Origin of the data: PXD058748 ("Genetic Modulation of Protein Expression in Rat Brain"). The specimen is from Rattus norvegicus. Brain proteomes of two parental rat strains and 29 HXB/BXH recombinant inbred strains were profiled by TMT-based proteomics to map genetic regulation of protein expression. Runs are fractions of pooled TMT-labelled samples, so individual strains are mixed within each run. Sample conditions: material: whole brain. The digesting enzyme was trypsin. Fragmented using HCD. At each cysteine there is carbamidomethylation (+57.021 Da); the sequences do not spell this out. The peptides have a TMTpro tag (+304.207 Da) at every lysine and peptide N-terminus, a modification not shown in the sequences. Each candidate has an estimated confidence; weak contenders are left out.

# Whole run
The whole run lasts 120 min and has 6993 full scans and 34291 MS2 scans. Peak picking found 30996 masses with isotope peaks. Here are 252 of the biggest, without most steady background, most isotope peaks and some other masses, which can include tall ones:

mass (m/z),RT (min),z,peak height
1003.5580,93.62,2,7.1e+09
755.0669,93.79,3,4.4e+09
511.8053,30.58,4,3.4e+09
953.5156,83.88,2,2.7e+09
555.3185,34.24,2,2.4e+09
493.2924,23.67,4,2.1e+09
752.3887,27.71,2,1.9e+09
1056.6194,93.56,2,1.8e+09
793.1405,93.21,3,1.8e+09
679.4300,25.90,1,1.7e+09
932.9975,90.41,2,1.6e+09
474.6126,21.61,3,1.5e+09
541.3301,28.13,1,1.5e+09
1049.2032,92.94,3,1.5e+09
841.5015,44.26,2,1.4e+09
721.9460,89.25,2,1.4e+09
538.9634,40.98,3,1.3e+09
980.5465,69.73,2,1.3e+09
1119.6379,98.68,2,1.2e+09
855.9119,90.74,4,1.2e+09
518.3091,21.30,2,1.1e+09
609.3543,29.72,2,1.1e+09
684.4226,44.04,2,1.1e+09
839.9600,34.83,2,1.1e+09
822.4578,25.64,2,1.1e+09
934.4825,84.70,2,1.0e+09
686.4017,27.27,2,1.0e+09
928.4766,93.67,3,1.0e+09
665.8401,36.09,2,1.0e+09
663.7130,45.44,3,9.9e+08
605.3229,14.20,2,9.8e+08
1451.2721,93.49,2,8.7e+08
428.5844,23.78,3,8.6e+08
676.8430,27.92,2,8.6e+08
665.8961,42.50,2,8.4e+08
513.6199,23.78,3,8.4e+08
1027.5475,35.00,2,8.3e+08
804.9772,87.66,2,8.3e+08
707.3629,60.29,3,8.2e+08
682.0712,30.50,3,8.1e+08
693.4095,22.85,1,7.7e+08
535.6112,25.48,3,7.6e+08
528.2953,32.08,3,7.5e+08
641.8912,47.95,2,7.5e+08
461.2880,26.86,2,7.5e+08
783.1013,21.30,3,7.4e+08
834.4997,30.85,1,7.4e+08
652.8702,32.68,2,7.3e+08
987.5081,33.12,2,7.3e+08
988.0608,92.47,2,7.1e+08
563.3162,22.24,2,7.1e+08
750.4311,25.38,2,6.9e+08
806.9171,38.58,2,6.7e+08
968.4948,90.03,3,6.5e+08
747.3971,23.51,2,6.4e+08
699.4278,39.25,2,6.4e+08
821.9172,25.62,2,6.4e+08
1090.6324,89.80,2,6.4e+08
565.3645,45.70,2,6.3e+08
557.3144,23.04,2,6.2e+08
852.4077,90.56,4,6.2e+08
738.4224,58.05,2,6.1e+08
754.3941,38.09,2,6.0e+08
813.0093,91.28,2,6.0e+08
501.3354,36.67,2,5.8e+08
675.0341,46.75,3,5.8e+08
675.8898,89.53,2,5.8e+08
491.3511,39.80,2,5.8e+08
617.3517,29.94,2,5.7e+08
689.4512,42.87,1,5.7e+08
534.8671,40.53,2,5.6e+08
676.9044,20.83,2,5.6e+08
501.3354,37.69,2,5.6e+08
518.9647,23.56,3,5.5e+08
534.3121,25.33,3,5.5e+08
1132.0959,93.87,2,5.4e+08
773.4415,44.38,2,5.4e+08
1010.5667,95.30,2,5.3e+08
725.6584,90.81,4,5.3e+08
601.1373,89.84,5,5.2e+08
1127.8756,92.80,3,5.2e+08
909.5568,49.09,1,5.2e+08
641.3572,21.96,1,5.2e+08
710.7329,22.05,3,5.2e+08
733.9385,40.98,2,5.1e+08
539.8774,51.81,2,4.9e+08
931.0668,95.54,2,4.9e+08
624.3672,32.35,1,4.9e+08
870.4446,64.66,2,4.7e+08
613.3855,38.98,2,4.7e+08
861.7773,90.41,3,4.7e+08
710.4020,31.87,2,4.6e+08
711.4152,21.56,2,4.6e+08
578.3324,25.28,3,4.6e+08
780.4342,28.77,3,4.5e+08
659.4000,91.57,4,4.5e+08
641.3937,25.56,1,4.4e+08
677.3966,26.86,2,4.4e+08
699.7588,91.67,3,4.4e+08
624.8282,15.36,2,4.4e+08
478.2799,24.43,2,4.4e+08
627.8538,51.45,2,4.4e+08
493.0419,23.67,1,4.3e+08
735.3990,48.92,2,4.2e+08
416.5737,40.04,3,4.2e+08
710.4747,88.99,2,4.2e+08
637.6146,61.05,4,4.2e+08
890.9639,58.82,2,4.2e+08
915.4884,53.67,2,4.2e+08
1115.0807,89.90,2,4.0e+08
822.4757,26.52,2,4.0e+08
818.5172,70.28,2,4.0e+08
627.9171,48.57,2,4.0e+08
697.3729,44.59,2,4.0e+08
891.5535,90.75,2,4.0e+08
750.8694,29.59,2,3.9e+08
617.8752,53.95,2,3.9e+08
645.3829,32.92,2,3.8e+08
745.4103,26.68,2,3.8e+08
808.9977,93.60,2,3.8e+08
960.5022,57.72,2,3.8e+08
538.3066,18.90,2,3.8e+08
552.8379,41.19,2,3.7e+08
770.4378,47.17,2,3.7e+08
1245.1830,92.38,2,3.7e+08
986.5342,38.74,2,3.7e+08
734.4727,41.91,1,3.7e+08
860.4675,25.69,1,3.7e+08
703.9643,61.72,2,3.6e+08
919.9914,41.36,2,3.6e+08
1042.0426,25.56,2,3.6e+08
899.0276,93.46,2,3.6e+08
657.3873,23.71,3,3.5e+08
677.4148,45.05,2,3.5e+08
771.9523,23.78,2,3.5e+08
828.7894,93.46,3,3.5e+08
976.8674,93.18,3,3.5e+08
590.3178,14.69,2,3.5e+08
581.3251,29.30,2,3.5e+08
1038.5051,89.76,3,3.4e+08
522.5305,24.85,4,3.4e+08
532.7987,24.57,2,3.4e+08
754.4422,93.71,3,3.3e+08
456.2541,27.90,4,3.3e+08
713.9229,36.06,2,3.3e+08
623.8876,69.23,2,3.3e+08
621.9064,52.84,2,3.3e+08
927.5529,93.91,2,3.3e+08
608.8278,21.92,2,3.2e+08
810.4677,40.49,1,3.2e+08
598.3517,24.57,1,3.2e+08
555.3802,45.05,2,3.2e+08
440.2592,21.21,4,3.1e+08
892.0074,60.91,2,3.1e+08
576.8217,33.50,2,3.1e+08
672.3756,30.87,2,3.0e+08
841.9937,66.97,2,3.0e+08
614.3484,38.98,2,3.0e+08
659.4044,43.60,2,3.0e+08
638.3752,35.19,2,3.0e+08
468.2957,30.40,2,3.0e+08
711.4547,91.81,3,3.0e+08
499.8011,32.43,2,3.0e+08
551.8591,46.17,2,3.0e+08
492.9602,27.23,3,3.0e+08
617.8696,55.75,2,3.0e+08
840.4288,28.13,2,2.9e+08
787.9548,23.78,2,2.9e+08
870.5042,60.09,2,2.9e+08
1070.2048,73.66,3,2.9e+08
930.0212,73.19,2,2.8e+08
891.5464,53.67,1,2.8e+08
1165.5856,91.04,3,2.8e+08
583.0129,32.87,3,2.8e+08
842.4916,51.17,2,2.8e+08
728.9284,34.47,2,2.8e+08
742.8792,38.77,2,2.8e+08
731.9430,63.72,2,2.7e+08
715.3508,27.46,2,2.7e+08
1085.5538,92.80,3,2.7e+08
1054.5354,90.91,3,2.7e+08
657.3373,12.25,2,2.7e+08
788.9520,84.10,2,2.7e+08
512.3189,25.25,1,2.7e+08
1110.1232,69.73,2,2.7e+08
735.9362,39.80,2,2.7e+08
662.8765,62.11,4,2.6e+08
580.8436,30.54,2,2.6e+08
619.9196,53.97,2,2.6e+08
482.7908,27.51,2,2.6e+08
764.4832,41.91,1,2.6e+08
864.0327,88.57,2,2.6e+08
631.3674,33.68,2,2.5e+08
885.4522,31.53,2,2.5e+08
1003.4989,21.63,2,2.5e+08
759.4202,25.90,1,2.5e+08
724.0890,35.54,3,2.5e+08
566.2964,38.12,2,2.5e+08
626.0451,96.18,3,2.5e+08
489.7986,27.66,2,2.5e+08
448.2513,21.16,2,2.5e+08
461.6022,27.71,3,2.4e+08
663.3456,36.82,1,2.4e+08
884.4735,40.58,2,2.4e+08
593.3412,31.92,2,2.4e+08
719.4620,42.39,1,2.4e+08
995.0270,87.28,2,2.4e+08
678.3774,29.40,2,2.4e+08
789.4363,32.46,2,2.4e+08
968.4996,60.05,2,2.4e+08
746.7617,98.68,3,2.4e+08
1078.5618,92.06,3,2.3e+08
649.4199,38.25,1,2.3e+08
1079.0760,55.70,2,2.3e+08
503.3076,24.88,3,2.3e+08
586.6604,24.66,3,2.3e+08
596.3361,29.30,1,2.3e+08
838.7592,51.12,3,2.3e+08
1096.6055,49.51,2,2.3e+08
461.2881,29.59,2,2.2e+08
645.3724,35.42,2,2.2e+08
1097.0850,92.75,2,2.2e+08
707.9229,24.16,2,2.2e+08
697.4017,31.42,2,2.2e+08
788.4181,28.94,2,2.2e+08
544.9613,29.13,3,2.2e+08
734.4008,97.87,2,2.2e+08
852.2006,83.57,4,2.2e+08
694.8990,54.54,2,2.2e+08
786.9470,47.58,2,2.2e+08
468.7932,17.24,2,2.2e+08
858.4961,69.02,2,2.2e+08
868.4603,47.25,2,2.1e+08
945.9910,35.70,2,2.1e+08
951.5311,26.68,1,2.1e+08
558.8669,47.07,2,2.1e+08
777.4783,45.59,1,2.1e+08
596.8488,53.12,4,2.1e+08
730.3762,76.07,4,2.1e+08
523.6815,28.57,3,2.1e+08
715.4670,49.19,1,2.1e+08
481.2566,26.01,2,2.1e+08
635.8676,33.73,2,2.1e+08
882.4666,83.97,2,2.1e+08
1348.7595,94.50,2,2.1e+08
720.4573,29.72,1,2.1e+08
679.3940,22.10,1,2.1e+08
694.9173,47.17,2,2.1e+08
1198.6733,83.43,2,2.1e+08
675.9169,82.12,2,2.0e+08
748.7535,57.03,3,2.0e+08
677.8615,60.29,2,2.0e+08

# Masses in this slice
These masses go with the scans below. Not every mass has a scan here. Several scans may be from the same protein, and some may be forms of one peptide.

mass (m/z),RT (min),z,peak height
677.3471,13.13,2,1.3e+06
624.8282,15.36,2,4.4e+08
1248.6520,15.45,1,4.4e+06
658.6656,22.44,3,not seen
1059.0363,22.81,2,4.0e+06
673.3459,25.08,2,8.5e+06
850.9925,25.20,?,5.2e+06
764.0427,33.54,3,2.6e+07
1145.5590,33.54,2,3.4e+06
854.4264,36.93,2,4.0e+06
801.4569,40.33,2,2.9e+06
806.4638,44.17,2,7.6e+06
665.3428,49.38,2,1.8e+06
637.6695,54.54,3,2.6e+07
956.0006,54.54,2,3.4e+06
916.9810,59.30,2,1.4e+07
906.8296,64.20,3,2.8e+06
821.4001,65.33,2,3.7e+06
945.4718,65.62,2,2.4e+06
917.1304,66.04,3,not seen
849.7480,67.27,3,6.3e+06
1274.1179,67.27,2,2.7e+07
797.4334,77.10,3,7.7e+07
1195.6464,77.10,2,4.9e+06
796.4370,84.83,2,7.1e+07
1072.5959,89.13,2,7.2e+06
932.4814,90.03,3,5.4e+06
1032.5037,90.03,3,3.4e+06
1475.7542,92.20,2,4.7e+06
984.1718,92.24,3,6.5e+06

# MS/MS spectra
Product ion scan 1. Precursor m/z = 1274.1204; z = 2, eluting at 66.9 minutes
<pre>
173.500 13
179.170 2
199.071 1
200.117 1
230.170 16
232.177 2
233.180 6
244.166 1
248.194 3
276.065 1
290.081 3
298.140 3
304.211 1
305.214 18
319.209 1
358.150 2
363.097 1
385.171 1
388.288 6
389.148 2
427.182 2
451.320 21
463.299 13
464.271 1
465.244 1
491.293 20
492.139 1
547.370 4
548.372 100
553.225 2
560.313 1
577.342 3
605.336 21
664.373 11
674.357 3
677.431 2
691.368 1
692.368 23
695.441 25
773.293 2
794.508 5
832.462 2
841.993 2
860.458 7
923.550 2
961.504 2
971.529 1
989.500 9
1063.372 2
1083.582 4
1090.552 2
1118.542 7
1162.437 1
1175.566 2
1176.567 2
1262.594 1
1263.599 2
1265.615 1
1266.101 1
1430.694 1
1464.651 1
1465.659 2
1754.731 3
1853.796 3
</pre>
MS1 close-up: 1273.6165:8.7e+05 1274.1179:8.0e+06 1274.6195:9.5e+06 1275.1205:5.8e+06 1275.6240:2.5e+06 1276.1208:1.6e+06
Top candidate: WNSPAEEGSSDCEVFPK
Match probability: 99%
Close rivals: -
Source protein: Heat shock 70 kDa protein 4 (Hspa4, O88600)
Ions assigned: 548.372 [y2] | 695.441 [y3] | 692.368 [b3] | 451.320 [y1] | 605.336 [b2] | 491.293 [b1] | 305.214 [tag ion] | 463.299 [a1] | 664.373 [a3] | 989.500 [b6] | 860.458 [b5] | 1118.542 [b7] | 794.508 [y4] | 1083.582 [y6] | 298.140 [PAE internal] | 577.342 [a2] | 674.357 [b3-H2O] | 290.081 [CE internal] | 832.462 [a5] | 1176.567 [b8 13C] | 1175.566 [b8] | 427.182 [PAEE internal] | 677.431 [y3-H2O] | 961.504 [a6] | 1090.552 [a7] | 1465.659 [b11 13C] | 389.148 [CEV internal] | 923.550 [y5] | 385.171 [SPAE internal] | 363.097 [SDC internal] | 1262.594 [b9] | 492.139 [SDCE internal] | 1464.651 [b11] | 276.065 [DC internal] | 1265.615 [prec-NH3++]

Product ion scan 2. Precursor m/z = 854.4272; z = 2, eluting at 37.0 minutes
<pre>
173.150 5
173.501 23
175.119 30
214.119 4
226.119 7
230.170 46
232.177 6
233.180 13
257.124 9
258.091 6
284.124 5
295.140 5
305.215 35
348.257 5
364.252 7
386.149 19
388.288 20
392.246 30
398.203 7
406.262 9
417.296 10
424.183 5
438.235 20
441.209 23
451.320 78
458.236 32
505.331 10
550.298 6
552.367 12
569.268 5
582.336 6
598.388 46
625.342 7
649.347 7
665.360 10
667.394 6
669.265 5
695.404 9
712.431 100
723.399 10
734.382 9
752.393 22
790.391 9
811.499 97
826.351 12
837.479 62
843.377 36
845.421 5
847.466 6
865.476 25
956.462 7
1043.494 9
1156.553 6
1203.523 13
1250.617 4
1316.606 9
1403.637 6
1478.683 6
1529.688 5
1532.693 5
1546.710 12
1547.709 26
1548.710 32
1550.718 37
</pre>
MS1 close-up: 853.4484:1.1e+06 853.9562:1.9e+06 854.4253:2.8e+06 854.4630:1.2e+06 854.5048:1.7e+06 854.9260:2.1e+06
Top candidate: SICSLPCQPGER
Match probability: 99%
Close rivals: -
Source protein: Metabotropic glutamate receptor 4 (Grm4, P31423)
Ions assigned: 837.479 [a5] | 843.377 [y7] | 305.215 [tag ion] | 458.236 [y4] | 175.119 [y1] | 392.246 [b1] | 865.476 [b5] | 441.209 [y4-NH3] | 752.393 [b4] | 386.149 [PCQ internal] | 1203.523 [y10] | 826.351 [y7-NH3] | 505.331 [b2] | 665.360 [b3] | 1043.494 [y9] | 1316.606 [y11] | 734.382 [b4-H2O] | 956.462 [y8] | 364.252 [a1] | 847.466 [b5-H2O] | 845.421 [prec-H2O++] | 669.265 [PCQPGE internal] | 569.268 [y5-NH3] | 284.124 [PGE internal] | 1250.617 [b8]

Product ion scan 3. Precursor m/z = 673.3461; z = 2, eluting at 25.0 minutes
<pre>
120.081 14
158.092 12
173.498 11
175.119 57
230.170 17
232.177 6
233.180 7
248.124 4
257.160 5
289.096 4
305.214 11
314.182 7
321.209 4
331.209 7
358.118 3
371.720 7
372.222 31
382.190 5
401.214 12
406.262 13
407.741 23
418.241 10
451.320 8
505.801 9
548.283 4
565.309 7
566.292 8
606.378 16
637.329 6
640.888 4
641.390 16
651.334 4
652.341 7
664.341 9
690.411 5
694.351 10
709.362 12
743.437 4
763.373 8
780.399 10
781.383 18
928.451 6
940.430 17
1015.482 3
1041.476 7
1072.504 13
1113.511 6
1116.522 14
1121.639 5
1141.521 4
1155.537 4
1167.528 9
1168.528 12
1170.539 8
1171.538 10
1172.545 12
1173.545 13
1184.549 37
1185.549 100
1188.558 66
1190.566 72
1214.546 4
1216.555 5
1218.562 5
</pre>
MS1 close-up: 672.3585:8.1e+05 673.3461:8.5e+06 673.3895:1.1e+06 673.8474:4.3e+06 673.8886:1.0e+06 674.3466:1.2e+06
Top candidate: TCAGSFSGVR
Match probability: 99%
Close rivals: -
Source protein: Tubulin-specific chaperone cofactor E-like protein (Tbcel, Q5PQJ7)
Ions assigned: 175.119 [y1] | 781.383 [b5] | 940.430 [y9] | 120.081 [imm(F)] | 406.262 [b1] | 1072.504 [b8] | 709.362 [y7] | 158.092 [y1-NH3] | 401.214 [y4-NH3] | 305.214 [tag ion] | 694.351 [b4] | 418.241 [y4] | 780.399 [y8] | 664.341 [prec-H2O++] | 566.292 [b2] | 763.373 [b5-H2O] | 331.209 [y3] | 565.309 [y5] | 314.182 [y3-NH3] | 652.341 [y6] | 928.451 [b6] | 637.329 [b3] | 382.190 [y8-NH3++] | 257.160 [y2-NH3] | 548.283 [b2-H2O] | 289.096 [CAG internal] | 1015.482 [b7]

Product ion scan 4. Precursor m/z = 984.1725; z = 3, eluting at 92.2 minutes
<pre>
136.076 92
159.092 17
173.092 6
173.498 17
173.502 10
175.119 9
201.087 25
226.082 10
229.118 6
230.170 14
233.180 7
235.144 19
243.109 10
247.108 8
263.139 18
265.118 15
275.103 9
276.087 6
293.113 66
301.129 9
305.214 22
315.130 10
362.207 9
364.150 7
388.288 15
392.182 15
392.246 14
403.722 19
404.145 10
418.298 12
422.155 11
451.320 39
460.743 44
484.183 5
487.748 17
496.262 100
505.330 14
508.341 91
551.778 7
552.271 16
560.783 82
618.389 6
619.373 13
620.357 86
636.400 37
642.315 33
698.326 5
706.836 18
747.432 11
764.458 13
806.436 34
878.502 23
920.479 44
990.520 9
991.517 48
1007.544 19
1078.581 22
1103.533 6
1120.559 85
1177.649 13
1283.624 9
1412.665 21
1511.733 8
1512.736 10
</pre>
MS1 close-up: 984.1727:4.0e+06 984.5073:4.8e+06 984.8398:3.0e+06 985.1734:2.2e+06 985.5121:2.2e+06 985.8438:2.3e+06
Top candidate: SLDWNAEYEVYVVAENQQGK
Match probability: 99%
Close rivals: -
Source protein: Neural cell adhesion molecule 1 (Ncam1, P13596)
Ions assigned: 136.076 [imm(Y)] | 508.341 [y2] | 620.357 [b3] | 1120.559 [b7] | 293.113 [EY internal] | 991.517 [b6] | 920.479 [b5] | 451.320 [y1] | 636.400 [y3] | 806.436 [b4] | 201.087 [AE internal] | 878.502 [y5] | 1078.581 [y7] | 305.214 [tag ion] | 1412.665 [b9] | 235.144 [VY-CO internal] | 1007.544 [y6] | 263.139 [VY internal] | 159.092 [imm(W)] | 392.182 [YEV internal] | 265.118 [EY-CO internal] | 505.330 [b2] | 392.246 [b1] | 1177.649 [y8] | 619.373 [y3-NH3] | 764.458 [y4] | 422.155 [EYE internal] | 747.432 [y4-NH3] | 404.145 [EYE-H2O internal] | 1512.736 [b10 13C] | 315.130 [NAE internal] | 243.109 [NQ internal] | 362.207 [VYV internal] | 275.103 [EY-H2O internal] | 301.129 [WN internal] | 990.520 [y6-NH3] | 1283.624 [b8] | 1511.733 [b10] | 364.150 [AEY internal] | 618.389 [y3-H2O] | 1103.533 [b7-NH3] | 173.092 [AE-CO internal] | 229.118 [LD internal]

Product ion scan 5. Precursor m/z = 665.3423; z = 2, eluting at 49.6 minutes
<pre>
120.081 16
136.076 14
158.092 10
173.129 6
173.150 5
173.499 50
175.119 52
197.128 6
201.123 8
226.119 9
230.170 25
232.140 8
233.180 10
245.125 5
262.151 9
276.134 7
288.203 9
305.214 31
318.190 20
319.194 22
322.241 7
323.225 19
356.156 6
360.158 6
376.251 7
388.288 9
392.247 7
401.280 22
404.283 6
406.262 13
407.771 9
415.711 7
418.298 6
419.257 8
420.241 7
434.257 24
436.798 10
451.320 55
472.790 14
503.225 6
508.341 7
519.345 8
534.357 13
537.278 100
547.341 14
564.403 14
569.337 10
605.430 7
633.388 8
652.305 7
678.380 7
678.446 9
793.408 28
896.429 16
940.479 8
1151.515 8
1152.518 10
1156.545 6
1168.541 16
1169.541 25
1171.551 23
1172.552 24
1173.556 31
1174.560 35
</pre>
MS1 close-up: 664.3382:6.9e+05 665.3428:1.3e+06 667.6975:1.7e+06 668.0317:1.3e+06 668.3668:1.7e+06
Top candidate: ELMDFQSR
Match probability: 99%
Close rivals: -
Source protein: Sorting nexin (Snx32, F1LU14)
Ions assigned: 537.278 [y4] | 175.119 [y1] | 305.214 [tag ion] | 793.408 [b4] | 434.257 [b1] | 896.429 [y7] | 120.081 [imm(F)] | 547.341 [b2] | 406.262 [a1] | 158.092 [y1-NH3] | 262.151 [y2] | 940.479 [b5] | 519.345 [a2] | 652.305 [y5] | 678.380 [b3] | 360.158 [LMD internal] | 245.125 [y2-NH3]

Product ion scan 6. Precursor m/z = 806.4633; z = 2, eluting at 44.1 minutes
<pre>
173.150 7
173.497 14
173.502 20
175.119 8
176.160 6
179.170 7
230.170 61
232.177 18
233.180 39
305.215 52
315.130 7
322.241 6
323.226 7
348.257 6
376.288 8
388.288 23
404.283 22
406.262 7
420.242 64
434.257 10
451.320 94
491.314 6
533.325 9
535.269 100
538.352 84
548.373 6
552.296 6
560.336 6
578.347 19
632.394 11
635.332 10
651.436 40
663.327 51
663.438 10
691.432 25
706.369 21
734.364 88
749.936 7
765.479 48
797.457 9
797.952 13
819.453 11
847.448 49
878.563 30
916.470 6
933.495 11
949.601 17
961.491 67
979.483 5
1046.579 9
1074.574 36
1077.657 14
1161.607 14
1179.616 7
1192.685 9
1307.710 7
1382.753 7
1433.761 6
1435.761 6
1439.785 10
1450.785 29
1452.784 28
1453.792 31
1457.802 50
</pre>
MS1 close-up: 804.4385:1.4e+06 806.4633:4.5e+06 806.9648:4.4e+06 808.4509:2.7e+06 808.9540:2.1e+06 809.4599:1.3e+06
Top candidate: DDQALNLSK
Match probability: 99%
Close rivals: -
Source protein: Trafficking regulator of GLUT4 1 (Trarg1, Q2MHH0)
Ions assigned: 535.269 [b2] | 451.320 [y1] | 734.364 [b4] | 538.352 [y2] | 961.491 [b6] | 420.242 [b1] | 305.215 [tag ion] | 663.327 [b3] | 847.448 [b5] | 765.479 [y4] | 651.436 [y3] | 1074.574 [b7] | 878.563 [y5] | 706.369 [a4] | 949.601 [y6] | 1161.607 [b8] | 1077.657 [y7] | 797.952 [prec-NH3++] | 819.453 [a5] | 933.495 [a6] | 635.332 [a3] | 1192.685 [y8] | 1046.579 [a7] | 797.457 [prec-H2O++] | 315.130 [DQA internal]

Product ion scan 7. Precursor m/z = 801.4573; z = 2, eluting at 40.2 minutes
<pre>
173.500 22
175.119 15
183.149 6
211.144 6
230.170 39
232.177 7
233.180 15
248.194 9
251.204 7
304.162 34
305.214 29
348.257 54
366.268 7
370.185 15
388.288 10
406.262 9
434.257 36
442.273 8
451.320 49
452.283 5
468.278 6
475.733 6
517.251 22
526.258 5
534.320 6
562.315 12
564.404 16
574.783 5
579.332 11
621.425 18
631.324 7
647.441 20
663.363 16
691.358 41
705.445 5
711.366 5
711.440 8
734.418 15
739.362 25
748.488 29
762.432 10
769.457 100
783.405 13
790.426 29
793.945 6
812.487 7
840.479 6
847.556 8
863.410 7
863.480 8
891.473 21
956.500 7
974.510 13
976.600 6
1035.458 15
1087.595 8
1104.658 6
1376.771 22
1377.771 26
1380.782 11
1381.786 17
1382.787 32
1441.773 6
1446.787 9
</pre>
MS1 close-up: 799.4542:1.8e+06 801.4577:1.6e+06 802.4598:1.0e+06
Top candidate: EQEVTM(ox)LK
Match probability: 99%
Close rivals: -
Source protein: Myosin heavy chain 11 (Myh11, A0A8I5ZNN9)
Ions assigned: 769.457 [prec-CH4SO++] | 451.320 [y1] | 691.358 [b3] | 434.257 [b1] | 748.488 [y4-CH4SO] | 305.214 [tag ion] | 790.426 [b4] | 891.473 [b5] | 647.441 [y3-CH4SO] | 564.404 [y2] | 663.363 [a3] | 974.510 [b6-CH4SO] | 562.315 [b2] | 762.432 [a4] | 406.262 [a1] | 847.556 [y5-CH4SO] | 1087.595 [b7-CH4SO] | 863.480 [a5] | 711.440 [y3] | 812.487 [y4] | 534.320 [a2] | 976.600 [y6-CH4SO] | 1104.658 [y7-CH4SO]

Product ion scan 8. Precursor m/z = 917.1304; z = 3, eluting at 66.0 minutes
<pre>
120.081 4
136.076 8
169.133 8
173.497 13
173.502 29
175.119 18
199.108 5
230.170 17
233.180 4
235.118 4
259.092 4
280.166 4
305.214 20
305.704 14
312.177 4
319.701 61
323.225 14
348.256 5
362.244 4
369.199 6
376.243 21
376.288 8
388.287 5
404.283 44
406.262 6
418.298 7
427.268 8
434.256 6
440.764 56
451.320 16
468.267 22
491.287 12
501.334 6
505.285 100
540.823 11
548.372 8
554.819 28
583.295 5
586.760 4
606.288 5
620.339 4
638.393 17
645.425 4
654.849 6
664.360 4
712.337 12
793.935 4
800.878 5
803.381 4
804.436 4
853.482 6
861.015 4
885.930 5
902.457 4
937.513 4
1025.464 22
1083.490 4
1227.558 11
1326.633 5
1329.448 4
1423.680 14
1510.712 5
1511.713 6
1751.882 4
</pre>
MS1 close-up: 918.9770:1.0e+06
Top candidate: VPHLEEVMSPVTTPTDEDVGHR
Match probability: 99%
Close rivals: -
Source protein: GRAM domain containing 1B (Gramd1b, A0ABK0LIC7)
Ions assigned: 505.285 [b6++] | 319.701 [b3++] | 440.764 [b5++] | 404.283 [b1] | 554.819 [b7++] | 1025.464 [y9] | 468.267 [y4] | 376.243 [b4++] | 305.214 [tag ion] | 175.119 [y1] | 638.393 [b3] | 1423.680 [y13] | 712.337 [y6] | 1227.558 [y11] | 376.288 [a1] | 654.849 [b9-H2O++] | 501.334 [b2] | 369.199 [y3] | 1511.713 [y14 13C] | 199.108 [TP internal] | 606.288 [PHLEE internal] | 1510.712 [y14] | 583.295 [y5] | 1326.633 [y12] | 235.118 [PH internal] | 259.092 [EE internal] | 312.177 [y2] | 620.339 [b8++]

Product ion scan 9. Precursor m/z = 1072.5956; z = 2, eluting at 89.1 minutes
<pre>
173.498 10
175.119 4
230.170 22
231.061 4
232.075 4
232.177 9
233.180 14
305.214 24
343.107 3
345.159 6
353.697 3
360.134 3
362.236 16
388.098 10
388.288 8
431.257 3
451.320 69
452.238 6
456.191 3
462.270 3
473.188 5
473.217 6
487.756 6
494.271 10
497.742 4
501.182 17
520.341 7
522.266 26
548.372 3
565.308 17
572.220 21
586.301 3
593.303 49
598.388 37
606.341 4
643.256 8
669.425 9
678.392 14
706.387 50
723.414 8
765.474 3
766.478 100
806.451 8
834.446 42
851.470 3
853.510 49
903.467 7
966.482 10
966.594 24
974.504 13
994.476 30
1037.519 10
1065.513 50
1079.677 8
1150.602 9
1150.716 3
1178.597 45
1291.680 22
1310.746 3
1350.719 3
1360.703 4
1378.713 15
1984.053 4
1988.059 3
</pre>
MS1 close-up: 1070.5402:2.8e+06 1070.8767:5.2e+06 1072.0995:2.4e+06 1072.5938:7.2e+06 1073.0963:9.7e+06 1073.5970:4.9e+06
Top candidate: GCALQCAILSPAFK
Match probability: 99%
Close rivals: -
Source protein: Heat shock 70 kDa protein 4 (Hspa4, O88600) (or a close relative)
Ions assigned: 766.478 [y4] | 451.320 [y1] | 706.387 [b4] | 1065.513 [b7] | 593.303 [b3] | 853.510 [y5] | 1178.597 [b8] | 834.446 [b5] | 598.388 [y2] | 994.476 [b6] | 522.266 [b2] | 305.214 [tag ion] | 966.594 [y6] | 1291.680 [b9] | 565.308 [a3] | 362.236 [b1] | 1378.713 [b10] | 678.392 [a4] | 966.482 [a6] | 494.271 [a2] | 1037.519 [a7] | 1150.602 [a8] | 669.425 [y3] | 806.451 [a5] | 1079.677 [y7] | 473.217 [CALQ internal] | 345.159 [CAL internal] | 1360.703 [b10-H2O] | 232.075 [CA internal] | 1150.716 [y8] | 360.134 [QCA internal] | 1350.719 [a10] | 1310.746 [y9]

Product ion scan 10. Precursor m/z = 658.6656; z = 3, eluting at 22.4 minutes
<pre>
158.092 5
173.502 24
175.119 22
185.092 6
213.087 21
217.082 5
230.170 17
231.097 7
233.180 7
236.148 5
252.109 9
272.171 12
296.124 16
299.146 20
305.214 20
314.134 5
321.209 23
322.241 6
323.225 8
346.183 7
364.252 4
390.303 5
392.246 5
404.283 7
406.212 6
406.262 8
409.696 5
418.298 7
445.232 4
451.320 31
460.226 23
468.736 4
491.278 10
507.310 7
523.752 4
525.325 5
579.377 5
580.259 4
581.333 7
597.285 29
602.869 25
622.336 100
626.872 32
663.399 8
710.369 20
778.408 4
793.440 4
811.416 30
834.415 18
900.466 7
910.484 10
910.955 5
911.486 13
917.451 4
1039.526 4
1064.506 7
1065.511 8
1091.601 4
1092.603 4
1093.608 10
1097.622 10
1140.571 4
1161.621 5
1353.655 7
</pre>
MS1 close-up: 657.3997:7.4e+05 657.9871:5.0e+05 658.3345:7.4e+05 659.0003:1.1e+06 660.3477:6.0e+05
Top candidate: TTDPDTEVTLHNNGR
Match probability: 99%
Close rivals: -
Source protein: Platelet-derived growth factor receptor alpha (Pdgfra, P20786)
Ions assigned: 622.336 [b3] | 811.416 [y7] | 597.285 [y5] | 460.226 [y4] | 175.119 [y1] | 213.087 [DP internal] | 299.146 [y5++] | 305.214 [tag ion] | 710.369 [y6] | 834.415 [b5] | 296.124 [TDP-H2O internal] | 910.484 [y8] | 252.109 [HN internal] | 406.262 [b1] | 1065.511 [b7 13C] | 231.097 [TE internal] | 507.310 [b2] | 1064.506 [b7] | 346.183 [y3] | 185.092 [DP-CO internal] | 406.212 [y7++] | 314.134 [TDP internal] | 217.082 [TD internal] | 158.092 [y1-NH3] | 1039.526 [y9] | 1140.571 [y10] | 917.451 [b6-H2O] | 580.259 [y5-NH3]

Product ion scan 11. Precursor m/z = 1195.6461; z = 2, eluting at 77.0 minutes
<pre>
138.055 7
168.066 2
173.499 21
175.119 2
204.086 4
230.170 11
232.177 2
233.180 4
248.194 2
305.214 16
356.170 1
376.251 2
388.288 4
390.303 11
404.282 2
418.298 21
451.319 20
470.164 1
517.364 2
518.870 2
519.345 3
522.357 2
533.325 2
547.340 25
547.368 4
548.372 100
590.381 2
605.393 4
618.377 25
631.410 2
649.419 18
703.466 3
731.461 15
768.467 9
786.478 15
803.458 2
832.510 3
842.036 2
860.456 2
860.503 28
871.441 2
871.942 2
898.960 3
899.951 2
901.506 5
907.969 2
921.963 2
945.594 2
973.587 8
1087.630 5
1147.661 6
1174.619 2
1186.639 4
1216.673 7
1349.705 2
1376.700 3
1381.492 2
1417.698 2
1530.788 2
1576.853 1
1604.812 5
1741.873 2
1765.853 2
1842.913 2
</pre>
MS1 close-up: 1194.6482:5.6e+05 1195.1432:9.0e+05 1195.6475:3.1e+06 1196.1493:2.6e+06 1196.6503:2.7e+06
Top candidate: LEALELNECIDHTPK
Match probability: 99%
Close rivals: -
Source protein: Glutathione S-transferase omega (Gsto1, A6JHR8)
Ions assigned: 548.372 [y2] | 860.503 [b5] | 547.340 [b2] | 618.377 [b3] | 418.298 [b1] | 451.319 [y1] | 649.419 [y3] | 305.214 [tag ion] | 731.461 [b4] | 786.478 [y4] | 390.303 [a1] | 768.467 [y4-H2O] | 973.587 [b6] | 1216.673 [b8] | 901.506 [y5] | 1604.812 [b11] | 1087.630 [b7] | 1186.639 [prec-H2O++] | 703.466 [a4] | 519.345 [a2] | 1376.700 [b9] | 832.510 [a5] | 1741.873 [b12] | 1842.913 [b13] | 631.410 [y3-H2O] | 1174.619 [y7] | 871.942 [b12++ 13C] | 1530.788 [y10] | 1417.698 [y9] | 945.594 [a6] | 921.963 [b13++] | 590.381 [a3] | 871.441 [b12++]

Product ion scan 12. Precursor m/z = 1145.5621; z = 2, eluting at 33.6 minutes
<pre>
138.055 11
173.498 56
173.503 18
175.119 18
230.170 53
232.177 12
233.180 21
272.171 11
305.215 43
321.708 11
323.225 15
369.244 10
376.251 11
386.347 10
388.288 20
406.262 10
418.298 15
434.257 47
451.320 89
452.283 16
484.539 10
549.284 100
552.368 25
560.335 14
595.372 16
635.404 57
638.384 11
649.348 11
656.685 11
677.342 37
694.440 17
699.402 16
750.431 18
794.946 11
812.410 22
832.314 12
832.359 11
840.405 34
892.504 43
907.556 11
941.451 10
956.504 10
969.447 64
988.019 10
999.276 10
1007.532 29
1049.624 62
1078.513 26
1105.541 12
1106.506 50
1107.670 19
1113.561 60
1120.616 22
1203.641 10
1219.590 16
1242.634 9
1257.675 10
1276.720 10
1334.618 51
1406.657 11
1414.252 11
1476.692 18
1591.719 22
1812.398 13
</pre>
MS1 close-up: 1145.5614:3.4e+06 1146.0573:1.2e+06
Top candidate: EDQYEHLDAADM(ox)TK
Match probability: 99%
Close rivals: -
Source protein: Heat shock 70 kDa protein 4 (Hspa4, O88600)
Ions assigned: 549.284 [b2] | 451.320 [y1] | 969.447 [b5] | 1113.561 [prec-CH4SO++] | 635.404 [y3-CH4SO] | 1334.618 [b8] | 1106.506 [b6] | 434.257 [b1] | 892.504 [y6-CH4SO] | 305.215 [tag ion] | 677.342 [b3] | 840.405 [b4] | 1007.532 [y7-CH4SO] | 1078.513 [a6] | 552.368 [y2] | 1591.719 [b11] | 1120.616 [y8-CH4SO] | 812.410 [a4] | 1476.692 [b10] | 750.431 [y4-CH4SO] | 1219.590 [b7] | 699.402 [y3] | 649.348 [a3] | 956.504 [y6] | 1257.675 [y9-CH4SO] | 941.451 [a5] | 406.262 [a1]

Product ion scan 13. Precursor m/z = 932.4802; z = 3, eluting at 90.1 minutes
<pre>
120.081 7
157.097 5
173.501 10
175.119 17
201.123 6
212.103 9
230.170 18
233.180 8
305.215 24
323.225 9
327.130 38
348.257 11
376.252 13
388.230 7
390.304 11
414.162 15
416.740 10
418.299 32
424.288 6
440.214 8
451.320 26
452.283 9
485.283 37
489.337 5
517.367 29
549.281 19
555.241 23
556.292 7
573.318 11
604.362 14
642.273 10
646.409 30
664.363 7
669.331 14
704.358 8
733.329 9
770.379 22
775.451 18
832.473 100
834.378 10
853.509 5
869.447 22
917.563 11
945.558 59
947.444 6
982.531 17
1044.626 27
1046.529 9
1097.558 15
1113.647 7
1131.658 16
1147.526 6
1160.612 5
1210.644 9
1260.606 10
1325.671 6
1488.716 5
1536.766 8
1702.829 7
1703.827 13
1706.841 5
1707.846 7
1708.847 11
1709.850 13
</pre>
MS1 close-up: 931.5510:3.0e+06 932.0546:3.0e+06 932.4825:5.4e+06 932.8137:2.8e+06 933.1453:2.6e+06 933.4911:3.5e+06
Top candidate: LVEEGIVSPNDLDLVM(ox)SDGLGM(ox)R
Match probability: 90%
Close rivals: -
Source protein: Lambda-crystallin homolog (Cryl1, Q811X6)
Ions assigned: 832.473 [b5] | 945.558 [b6] | 327.130 [PND internal] | 485.283 [y5-CH4SO] | 418.299 [b1] | 646.409 [b3] | 517.367 [b2] | 1044.626 [b7] | 305.215 [tag ion] | 555.241 [PNDLD internal] | 549.281 [y5] | 775.451 [b4] | 175.119 [y1] | 1131.658 [b8] | 414.162 [SPND internal] | 917.563 [a6] | 390.304 [a1] | 834.378 [y8-CH4SO] | 1046.529 [y10-CH4SO] | 733.329 [y7-H2O] | 440.214 [PNDL internal] | 1113.647 [b8-H2O]

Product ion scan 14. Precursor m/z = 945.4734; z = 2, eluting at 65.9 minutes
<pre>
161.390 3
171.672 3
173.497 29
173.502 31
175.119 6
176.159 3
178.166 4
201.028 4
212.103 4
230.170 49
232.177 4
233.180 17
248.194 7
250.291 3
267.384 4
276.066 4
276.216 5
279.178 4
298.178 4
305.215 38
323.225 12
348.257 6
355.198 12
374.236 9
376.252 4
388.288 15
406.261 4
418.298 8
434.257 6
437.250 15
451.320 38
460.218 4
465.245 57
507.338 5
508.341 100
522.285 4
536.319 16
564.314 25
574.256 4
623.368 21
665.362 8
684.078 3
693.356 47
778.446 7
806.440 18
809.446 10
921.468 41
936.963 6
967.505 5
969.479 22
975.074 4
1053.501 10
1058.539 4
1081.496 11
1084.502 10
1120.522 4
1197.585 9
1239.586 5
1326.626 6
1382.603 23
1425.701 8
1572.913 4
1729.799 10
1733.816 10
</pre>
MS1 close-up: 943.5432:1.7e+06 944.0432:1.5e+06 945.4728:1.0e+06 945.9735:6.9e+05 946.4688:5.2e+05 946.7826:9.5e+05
Top candidate: CVELDCWDGK
Match probability: 99%
Close rivals: -
Source protein: 1-phosphatidylinositol 4,5-bisphosphate phosphodiesterase beta-4 (Plcb4, Q9QW07)
Ions assigned: 508.341 [y2] | 465.245 [b1] | 693.356 [b3] | 921.468 [b5] | 451.320 [y1] | 305.215 [tag ion] | 564.314 [b2] | 1382.603 [b8] | 969.479 [y5] | 623.368 [y3] | 806.440 [b4] | 536.319 [a2] | 437.250 [a1] | 1081.496 [b6] | 1084.502 [y6] | 809.446 [y4] | 1053.501 [a6] | 1197.585 [y7] | 1425.701 [y9] | 665.362 [a3] | 778.446 [a4] | 1326.626 [y8] | 936.963 [prec-NH3++] | 276.066 [DC internal]

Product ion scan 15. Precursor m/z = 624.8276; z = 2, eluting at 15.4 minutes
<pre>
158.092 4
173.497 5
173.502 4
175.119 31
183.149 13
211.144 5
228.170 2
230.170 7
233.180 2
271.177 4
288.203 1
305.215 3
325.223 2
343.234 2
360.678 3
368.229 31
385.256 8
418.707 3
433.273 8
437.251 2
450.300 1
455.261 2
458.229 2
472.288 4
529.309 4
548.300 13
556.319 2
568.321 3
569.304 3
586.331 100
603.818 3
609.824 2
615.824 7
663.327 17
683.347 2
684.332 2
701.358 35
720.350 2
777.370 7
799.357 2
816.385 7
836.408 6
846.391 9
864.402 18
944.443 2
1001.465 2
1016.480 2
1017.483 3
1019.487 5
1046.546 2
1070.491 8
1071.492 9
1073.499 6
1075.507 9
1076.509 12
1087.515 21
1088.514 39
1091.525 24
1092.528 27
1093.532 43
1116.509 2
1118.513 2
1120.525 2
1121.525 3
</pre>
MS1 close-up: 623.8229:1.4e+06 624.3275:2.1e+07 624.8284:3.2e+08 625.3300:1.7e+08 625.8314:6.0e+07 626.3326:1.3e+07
Top candidate: QDDGGSPIR
Match probability: 99%
Close rivals: -
Source protein: Neural cell adhesion molecule 1 (Ncam1, P13596)
Ions assigned: 586.331 [y6] | 701.358 [y7] | 368.229 [y3-NH3] | 175.119 [y1] | 864.402 [b6] | 663.327 [b3] | 548.300 [b2] | 183.149 [PI-CO internal] | 846.391 [b6-H2O] | 385.256 [y3] | 433.273 [b1] | 615.824 [prec-H2O++] | 816.385 [y8] | 777.370 [b5] | 836.408 [a6] | 211.144 [PI internal] | 472.288 [y4] | 529.309 [y5] | 158.092 [y1-NH3] | 271.177 [y2-NH3] | 305.215 [tag ion] | 569.304 [y6-NH3] | 568.321 [y6-H2O] | 455.261 [y4-NH3] | 684.332 [y7-NH3] | 683.347 [y7-H2O] | 799.357 [y8-NH3] | 720.350 [b4] | 288.203 [y2]

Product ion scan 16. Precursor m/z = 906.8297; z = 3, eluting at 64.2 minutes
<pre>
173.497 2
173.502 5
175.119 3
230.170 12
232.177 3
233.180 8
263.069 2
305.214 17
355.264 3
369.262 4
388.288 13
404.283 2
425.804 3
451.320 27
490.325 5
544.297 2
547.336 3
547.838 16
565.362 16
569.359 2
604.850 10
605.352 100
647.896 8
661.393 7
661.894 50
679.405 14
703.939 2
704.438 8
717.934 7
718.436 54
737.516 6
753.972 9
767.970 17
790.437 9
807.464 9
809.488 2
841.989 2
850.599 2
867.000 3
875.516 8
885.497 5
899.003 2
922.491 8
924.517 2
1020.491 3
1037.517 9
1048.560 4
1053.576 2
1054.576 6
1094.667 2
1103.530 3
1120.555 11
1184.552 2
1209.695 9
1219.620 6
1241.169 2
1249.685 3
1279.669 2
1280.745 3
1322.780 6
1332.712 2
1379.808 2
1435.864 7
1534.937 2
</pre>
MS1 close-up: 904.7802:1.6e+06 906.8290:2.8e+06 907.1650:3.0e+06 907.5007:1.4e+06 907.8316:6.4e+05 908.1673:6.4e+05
Top candidate: KLEDDILVM(ox)DDQNNK
Match probability: 99%
Close rivals: -
Source protein: Myosin heavy chain 11 (Myh11, A0A8I5ZNN9)
Ions assigned: 605.352 [b5++] | 718.436 [b7++] | 661.894 [b6++] | 451.320 [y1] | 767.970 [b8++] | 305.214 [tag ion] | 547.838 [b4++] | 565.362 [y2] | 679.405 [y3] | 1120.555 [y7-CH4SO] | 1209.695 [b5] | 807.464 [y4] | 1037.517 [y6] | 790.437 [y4-NH3] | 922.491 [y5] | 1435.864 [b7] | 661.393 [y3-H2O] | 1322.780 [b6] | 737.516 [b1] | 1219.620 [y8-CH4SO] | 885.497 [prec-CH4SO+++] | 490.325 [b3++] | 369.262 [b1++] | 425.804 [b2++] | 1020.491 [y6-NH3] | 1184.552 [y7] | 1534.937 [b8] | 850.599 [b2] | 1094.667 [b4] | 263.069 [M(ox)D internal] | 899.003 [b10++] | 1332.712 [y9-CH4SO]

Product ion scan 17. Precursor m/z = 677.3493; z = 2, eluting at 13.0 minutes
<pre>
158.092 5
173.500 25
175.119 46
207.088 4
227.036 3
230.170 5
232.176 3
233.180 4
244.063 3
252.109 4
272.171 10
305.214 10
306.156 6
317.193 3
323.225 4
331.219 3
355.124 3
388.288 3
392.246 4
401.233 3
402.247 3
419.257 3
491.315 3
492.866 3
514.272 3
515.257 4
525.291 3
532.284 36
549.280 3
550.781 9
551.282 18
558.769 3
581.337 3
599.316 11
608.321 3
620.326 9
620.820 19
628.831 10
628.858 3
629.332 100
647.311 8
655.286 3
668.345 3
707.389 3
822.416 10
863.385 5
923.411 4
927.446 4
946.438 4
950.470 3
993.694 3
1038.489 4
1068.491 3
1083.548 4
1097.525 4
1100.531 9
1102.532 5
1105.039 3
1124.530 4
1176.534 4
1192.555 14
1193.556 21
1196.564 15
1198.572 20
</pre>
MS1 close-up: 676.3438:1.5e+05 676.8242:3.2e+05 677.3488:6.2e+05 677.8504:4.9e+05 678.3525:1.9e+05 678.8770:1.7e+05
Top candidate: SVSEDQSAAR
Match probability: 99%
Close rivals: -
Source protein: Armadillo repeat containing, X-linked 4 (Armcx4, A0A8I5ZMH4)
Ions assigned: 175.119 [y1] | 532.284 [y5] | 822.416 [b5] | 305.214 [tag ion] | 647.311 [y6] | 158.092 [y1-NH3] | 863.385 [y8] | 392.246 [b1] | 515.257 [y5-NH3] | 707.389 [b4] | 491.315 [b2] | 950.470 [b6] | 317.193 [y3] | 514.272 [y5-H2O] | 668.345 [prec-H2O++]

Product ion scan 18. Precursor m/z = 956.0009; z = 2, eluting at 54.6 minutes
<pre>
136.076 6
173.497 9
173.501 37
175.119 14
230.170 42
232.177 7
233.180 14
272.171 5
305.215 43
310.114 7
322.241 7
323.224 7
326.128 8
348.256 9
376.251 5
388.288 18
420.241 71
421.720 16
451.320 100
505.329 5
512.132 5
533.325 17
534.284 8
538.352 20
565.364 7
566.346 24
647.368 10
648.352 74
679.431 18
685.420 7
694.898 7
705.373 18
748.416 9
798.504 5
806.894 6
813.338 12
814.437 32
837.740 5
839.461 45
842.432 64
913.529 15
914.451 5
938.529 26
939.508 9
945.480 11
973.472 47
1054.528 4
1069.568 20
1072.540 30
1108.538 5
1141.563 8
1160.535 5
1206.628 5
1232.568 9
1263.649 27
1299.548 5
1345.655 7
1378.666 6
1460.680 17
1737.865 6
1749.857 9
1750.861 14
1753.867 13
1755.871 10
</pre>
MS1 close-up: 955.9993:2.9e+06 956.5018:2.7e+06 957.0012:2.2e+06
Top candidate: DIDGHMVCLDK
Match probability: 99%
Close rivals: -
Source protein: Phospholipid hydroperoxide glutathione peroxidase (Gpx4, P36970)
Ions assigned: 451.320 [y1] | 648.352 [b3] | 420.241 [b1] | 842.432 [b5] | 973.472 [b6] | 839.461 [y4] | 305.215 [tag ion] | 814.437 [a5] | 1072.540 [b7] | 1263.649 [y8] | 938.529 [y5] | 566.346 [y2] | 1069.568 [y6] | 705.373 [b4] | 679.431 [y3] | 1460.680 [b10] | 533.325 [b2] | 421.720 [b5++] | 945.480 [a6] | 1232.568 [b8] | 326.128 [GHM internal] | 1345.655 [b9] | 310.114 [DGH internal] | 1378.666 [y9] | 505.329 [a2] | 1206.628 [y7] | 1054.528 [b7-H2O]

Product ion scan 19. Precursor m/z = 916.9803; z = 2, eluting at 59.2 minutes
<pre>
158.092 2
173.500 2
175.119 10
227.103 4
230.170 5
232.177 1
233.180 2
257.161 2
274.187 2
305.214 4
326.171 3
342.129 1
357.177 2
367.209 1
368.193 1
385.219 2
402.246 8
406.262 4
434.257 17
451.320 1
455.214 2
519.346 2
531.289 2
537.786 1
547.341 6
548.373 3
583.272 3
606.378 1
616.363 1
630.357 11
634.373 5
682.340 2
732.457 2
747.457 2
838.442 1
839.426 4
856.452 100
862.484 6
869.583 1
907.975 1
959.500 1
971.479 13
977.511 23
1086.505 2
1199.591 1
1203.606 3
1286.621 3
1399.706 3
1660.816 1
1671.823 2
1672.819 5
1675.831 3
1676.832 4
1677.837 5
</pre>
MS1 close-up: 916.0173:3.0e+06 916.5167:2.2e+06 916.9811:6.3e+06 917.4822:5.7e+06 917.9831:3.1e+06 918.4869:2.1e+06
Top candidate: ELSLDDPEVEQVR
Match probability: 99%
Close rivals: -
Source protein: Alanyl-tRNA editing protein Aarsd1 (Aarsd1, Q5XI97)
Ions assigned: 856.452 [y7] | 977.511 [b6] | 434.257 [b1] | 971.479 [y8] | 630.357 [y5] | 175.119 [y1] | 402.246 [y3] | 547.341 [b2] | 862.484 [b5] | 634.373 [b3] | 227.103 [PE internal] | 305.214 [tag ion] | 839.426 [y7-NH3] | 406.262 [a1] | 1286.621 [y11] | 1399.706 [y12] | 326.171 [PEV internal] | 583.272 [PEVEQ internal] | 1203.606 [b8] | 455.214 [PEVE internal] | 1086.505 [y9] | 747.457 [b4] | 531.289 [y4] | 274.187 [y2] | 385.219 [y3-NH3] | 257.161 [y2-NH3] | 682.340 [PEVEQV internal] | 357.177 [VEQ internal] | 519.346 [a2] | 158.092 [y1-NH3] | 838.442 [y7-H2O] | 342.129 [DPE internal] | 1199.591 [y10] | 959.500 [b6-H2O] | 907.975 [prec-H2O++] | 616.363 [b3-H2O] | 606.378 [a3]

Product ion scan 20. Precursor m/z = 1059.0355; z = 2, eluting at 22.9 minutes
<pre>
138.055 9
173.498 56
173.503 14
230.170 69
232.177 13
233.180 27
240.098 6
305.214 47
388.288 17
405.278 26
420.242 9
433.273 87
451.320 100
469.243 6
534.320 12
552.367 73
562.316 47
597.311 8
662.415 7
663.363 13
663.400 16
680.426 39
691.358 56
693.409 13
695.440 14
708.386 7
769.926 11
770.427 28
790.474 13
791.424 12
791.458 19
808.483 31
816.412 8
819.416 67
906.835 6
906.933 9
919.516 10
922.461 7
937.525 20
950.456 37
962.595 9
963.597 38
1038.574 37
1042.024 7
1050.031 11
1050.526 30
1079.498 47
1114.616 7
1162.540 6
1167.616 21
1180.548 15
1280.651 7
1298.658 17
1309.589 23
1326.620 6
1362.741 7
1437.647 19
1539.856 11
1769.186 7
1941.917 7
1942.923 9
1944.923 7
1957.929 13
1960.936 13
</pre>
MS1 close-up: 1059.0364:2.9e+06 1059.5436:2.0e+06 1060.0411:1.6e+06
Top candidate: QEEQMETEQQTK
Match probability: 99%
Close rivals: -
Source protein: PC4 and SFRS1-interacting protein (Psip1, F7FJ14)
Ions assigned: 451.320 [y1] | 433.273 [b1] | 552.367 [y2] | 819.416 [b4] | 691.358 [b3] | 305.214 [tag ion] | 1079.498 [b6] | 562.316 [b2] | 680.426 [y3] | 950.456 [b5] | 1038.574 [y6] | 808.483 [y4] | 1050.526 [prec-NH3++] | 405.278 [a1] | 1309.589 [b8] | 1167.616 [y7] | 937.525 [y5] | 1437.647 [b9] | 791.458 [y4-NH3] | 1298.658 [y8] | 663.400 [y3-NH3] | 1180.548 [b7] | 663.363 [a3] | 790.474 [y4-H2O] | 534.320 [a2] | 791.424 [a4] | 1050.031 [prec-H2O++] | 919.516 [y5-H2O] | 1280.651 [y8-H2O] | 922.461 [a5] | 662.415 [y3-H2O] | 1162.540 [b7-H2O]

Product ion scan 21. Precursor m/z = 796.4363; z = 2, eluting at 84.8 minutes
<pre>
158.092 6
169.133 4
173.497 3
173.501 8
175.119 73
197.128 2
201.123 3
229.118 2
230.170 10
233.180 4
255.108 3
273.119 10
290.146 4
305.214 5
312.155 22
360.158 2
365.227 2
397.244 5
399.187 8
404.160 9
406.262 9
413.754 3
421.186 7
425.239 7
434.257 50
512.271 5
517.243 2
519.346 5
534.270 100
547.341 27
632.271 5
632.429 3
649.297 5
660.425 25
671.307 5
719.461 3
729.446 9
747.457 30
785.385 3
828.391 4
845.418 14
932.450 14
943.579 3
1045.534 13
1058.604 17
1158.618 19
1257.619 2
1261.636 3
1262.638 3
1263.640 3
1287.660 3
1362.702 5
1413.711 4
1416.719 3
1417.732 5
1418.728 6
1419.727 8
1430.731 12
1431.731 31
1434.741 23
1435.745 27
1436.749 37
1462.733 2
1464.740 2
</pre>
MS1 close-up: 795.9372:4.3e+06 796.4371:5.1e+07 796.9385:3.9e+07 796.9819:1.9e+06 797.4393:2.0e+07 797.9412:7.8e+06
Top candidate: EILSPVDIMDR
Match probability: 99%
Close rivals: -
Source protein: Phospholipid phosphatase 3 (Plpp3, P97544)
Ions assigned: 534.270 [y4] | 175.119 [y1] | 434.257 [b1] | 747.457 [b4] | 547.341 [b2] | 660.425 [b3] | 312.155 [PVD internal] | 1158.618 [y10] | 1058.604 [b7] | 845.418 [y7] | 932.450 [y8] | 1045.534 [y9] | 273.119 [y2-NH3] | 404.160 [y3-NH3] | 729.446 [b4-H2O] | 406.262 [a1] | 399.187 [SPVD internal] | 421.186 [y3] | 425.239 [PVDI internal] | 158.092 [y1-NH3] | 632.271 [y5-NH3] | 519.346 [a2] | 649.297 [y5] | 671.307 [PVDIMD internal] | 305.214 [tag ion] | 397.244 [LSPV internal] | 290.146 [y2] | 169.133 [PV-CO internal] | 828.391 [y7-NH3] | 943.579 [b6] | 201.123 [LS internal] | 632.429 [a3] | 719.461 [a4] | 229.118 [DI internal] | 517.243 [y4-NH3] | 197.128 [PV internal] | 360.158 [DIM internal]

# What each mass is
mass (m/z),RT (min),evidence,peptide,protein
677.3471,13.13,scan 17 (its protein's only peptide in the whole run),SVSEDQSAAR,Armcx4 (rests on one peptide)
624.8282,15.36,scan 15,QDDGGSPIR,Ncam1
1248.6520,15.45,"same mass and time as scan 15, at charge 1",QDDGGSPIR,Ncam1
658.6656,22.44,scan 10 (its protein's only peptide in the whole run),TTDPDTEVTLHNNGR,Pdgfra (rests on one peptide)
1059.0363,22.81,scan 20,QEEQMETEQQTK,Psip1
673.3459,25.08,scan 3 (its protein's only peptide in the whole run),TCAGSFSGVR,Tbcel (rests on one peptide)
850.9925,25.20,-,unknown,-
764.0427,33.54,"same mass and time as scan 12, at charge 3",EDQYEHLDAADM(ox)TK,Hspa4
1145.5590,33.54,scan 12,EDQYEHLDAADM(ox)TK,Hspa4
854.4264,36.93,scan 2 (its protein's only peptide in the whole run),SICSLPCQPGER,Grm4 (rests on one peptide)
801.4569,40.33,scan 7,EQEVTM(ox)LK,Myh11
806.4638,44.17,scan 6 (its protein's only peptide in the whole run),DDQALNLSK,Trarg1 (rests on one peptide)
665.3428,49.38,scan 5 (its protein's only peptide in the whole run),ELMDFQSR,Snx32 (rests on one peptide)
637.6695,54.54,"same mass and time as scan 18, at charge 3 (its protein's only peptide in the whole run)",DIDGHMVCLDK,Gpx4 (rests on one peptide)
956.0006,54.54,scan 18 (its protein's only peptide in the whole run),DIDGHMVCLDK,Gpx4 (rests on one peptide)
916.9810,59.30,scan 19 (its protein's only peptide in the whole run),ELSLDDPEVEQVR,Aarsd1 (rests on one peptide)
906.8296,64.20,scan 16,KLEDDILVM(ox)DDQNNK,Myh11
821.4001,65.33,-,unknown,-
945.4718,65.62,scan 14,CVELDCWDGK,Plcb4
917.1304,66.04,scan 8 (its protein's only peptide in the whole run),VPHLEEVMSPVTTPTDEDVGHR,Gramd1b (rests on one peptide)
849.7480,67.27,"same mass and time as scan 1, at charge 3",WNSPAEEGSSDCEVFPK,Hspa4
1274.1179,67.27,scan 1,WNSPAEEGSSDCEVFPK,Hspa4
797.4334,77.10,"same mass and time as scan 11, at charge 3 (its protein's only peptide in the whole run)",LEALELNECIDHTPK,Gsto1 (rests on one peptide)
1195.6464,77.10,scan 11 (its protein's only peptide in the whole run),LEALELNECIDHTPK,Gsto1 (rests on one peptide)
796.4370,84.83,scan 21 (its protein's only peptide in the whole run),EILSPVDIMDR,Plpp3 (rests on one peptide)
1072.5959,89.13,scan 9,GCALQCAILSPAFK,Hspa4 (or a close relative)
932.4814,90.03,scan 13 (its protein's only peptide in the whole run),LVEEGIVSPNDLDLVM(ox)SDGLGM(ox)R,Cryl1 (rests on one peptide)
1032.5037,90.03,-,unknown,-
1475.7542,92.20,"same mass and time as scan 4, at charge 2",SLDWNAEYEVYVVAENQQGK,Ncam1
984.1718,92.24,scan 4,SLDWNAEYEVYVVAENQQGK,Ncam1

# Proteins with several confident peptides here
- Scans 1, 9 and 12: 3 peptides of Heat shock 70 kDa protein 4 (Hspa4, O88600). These scans cover residues 375-388, 406-422 and 720-733 of its 840 residues. 1 of the peptides could also come from a close relative.
- Scans 4 and 15: 2 peptides of Neural cell adhesion molecule 1 (Ncam1, P13596). These scans cover residues 635-643 and 673-692 of its 858 residues.
- Scans 7 and 16: 2 peptides of Myosin heavy chain 11 (Myh11, A0A8I5ZNN9). These scans cover residues 989-1003 and 1180-1187 of its 1980 residues.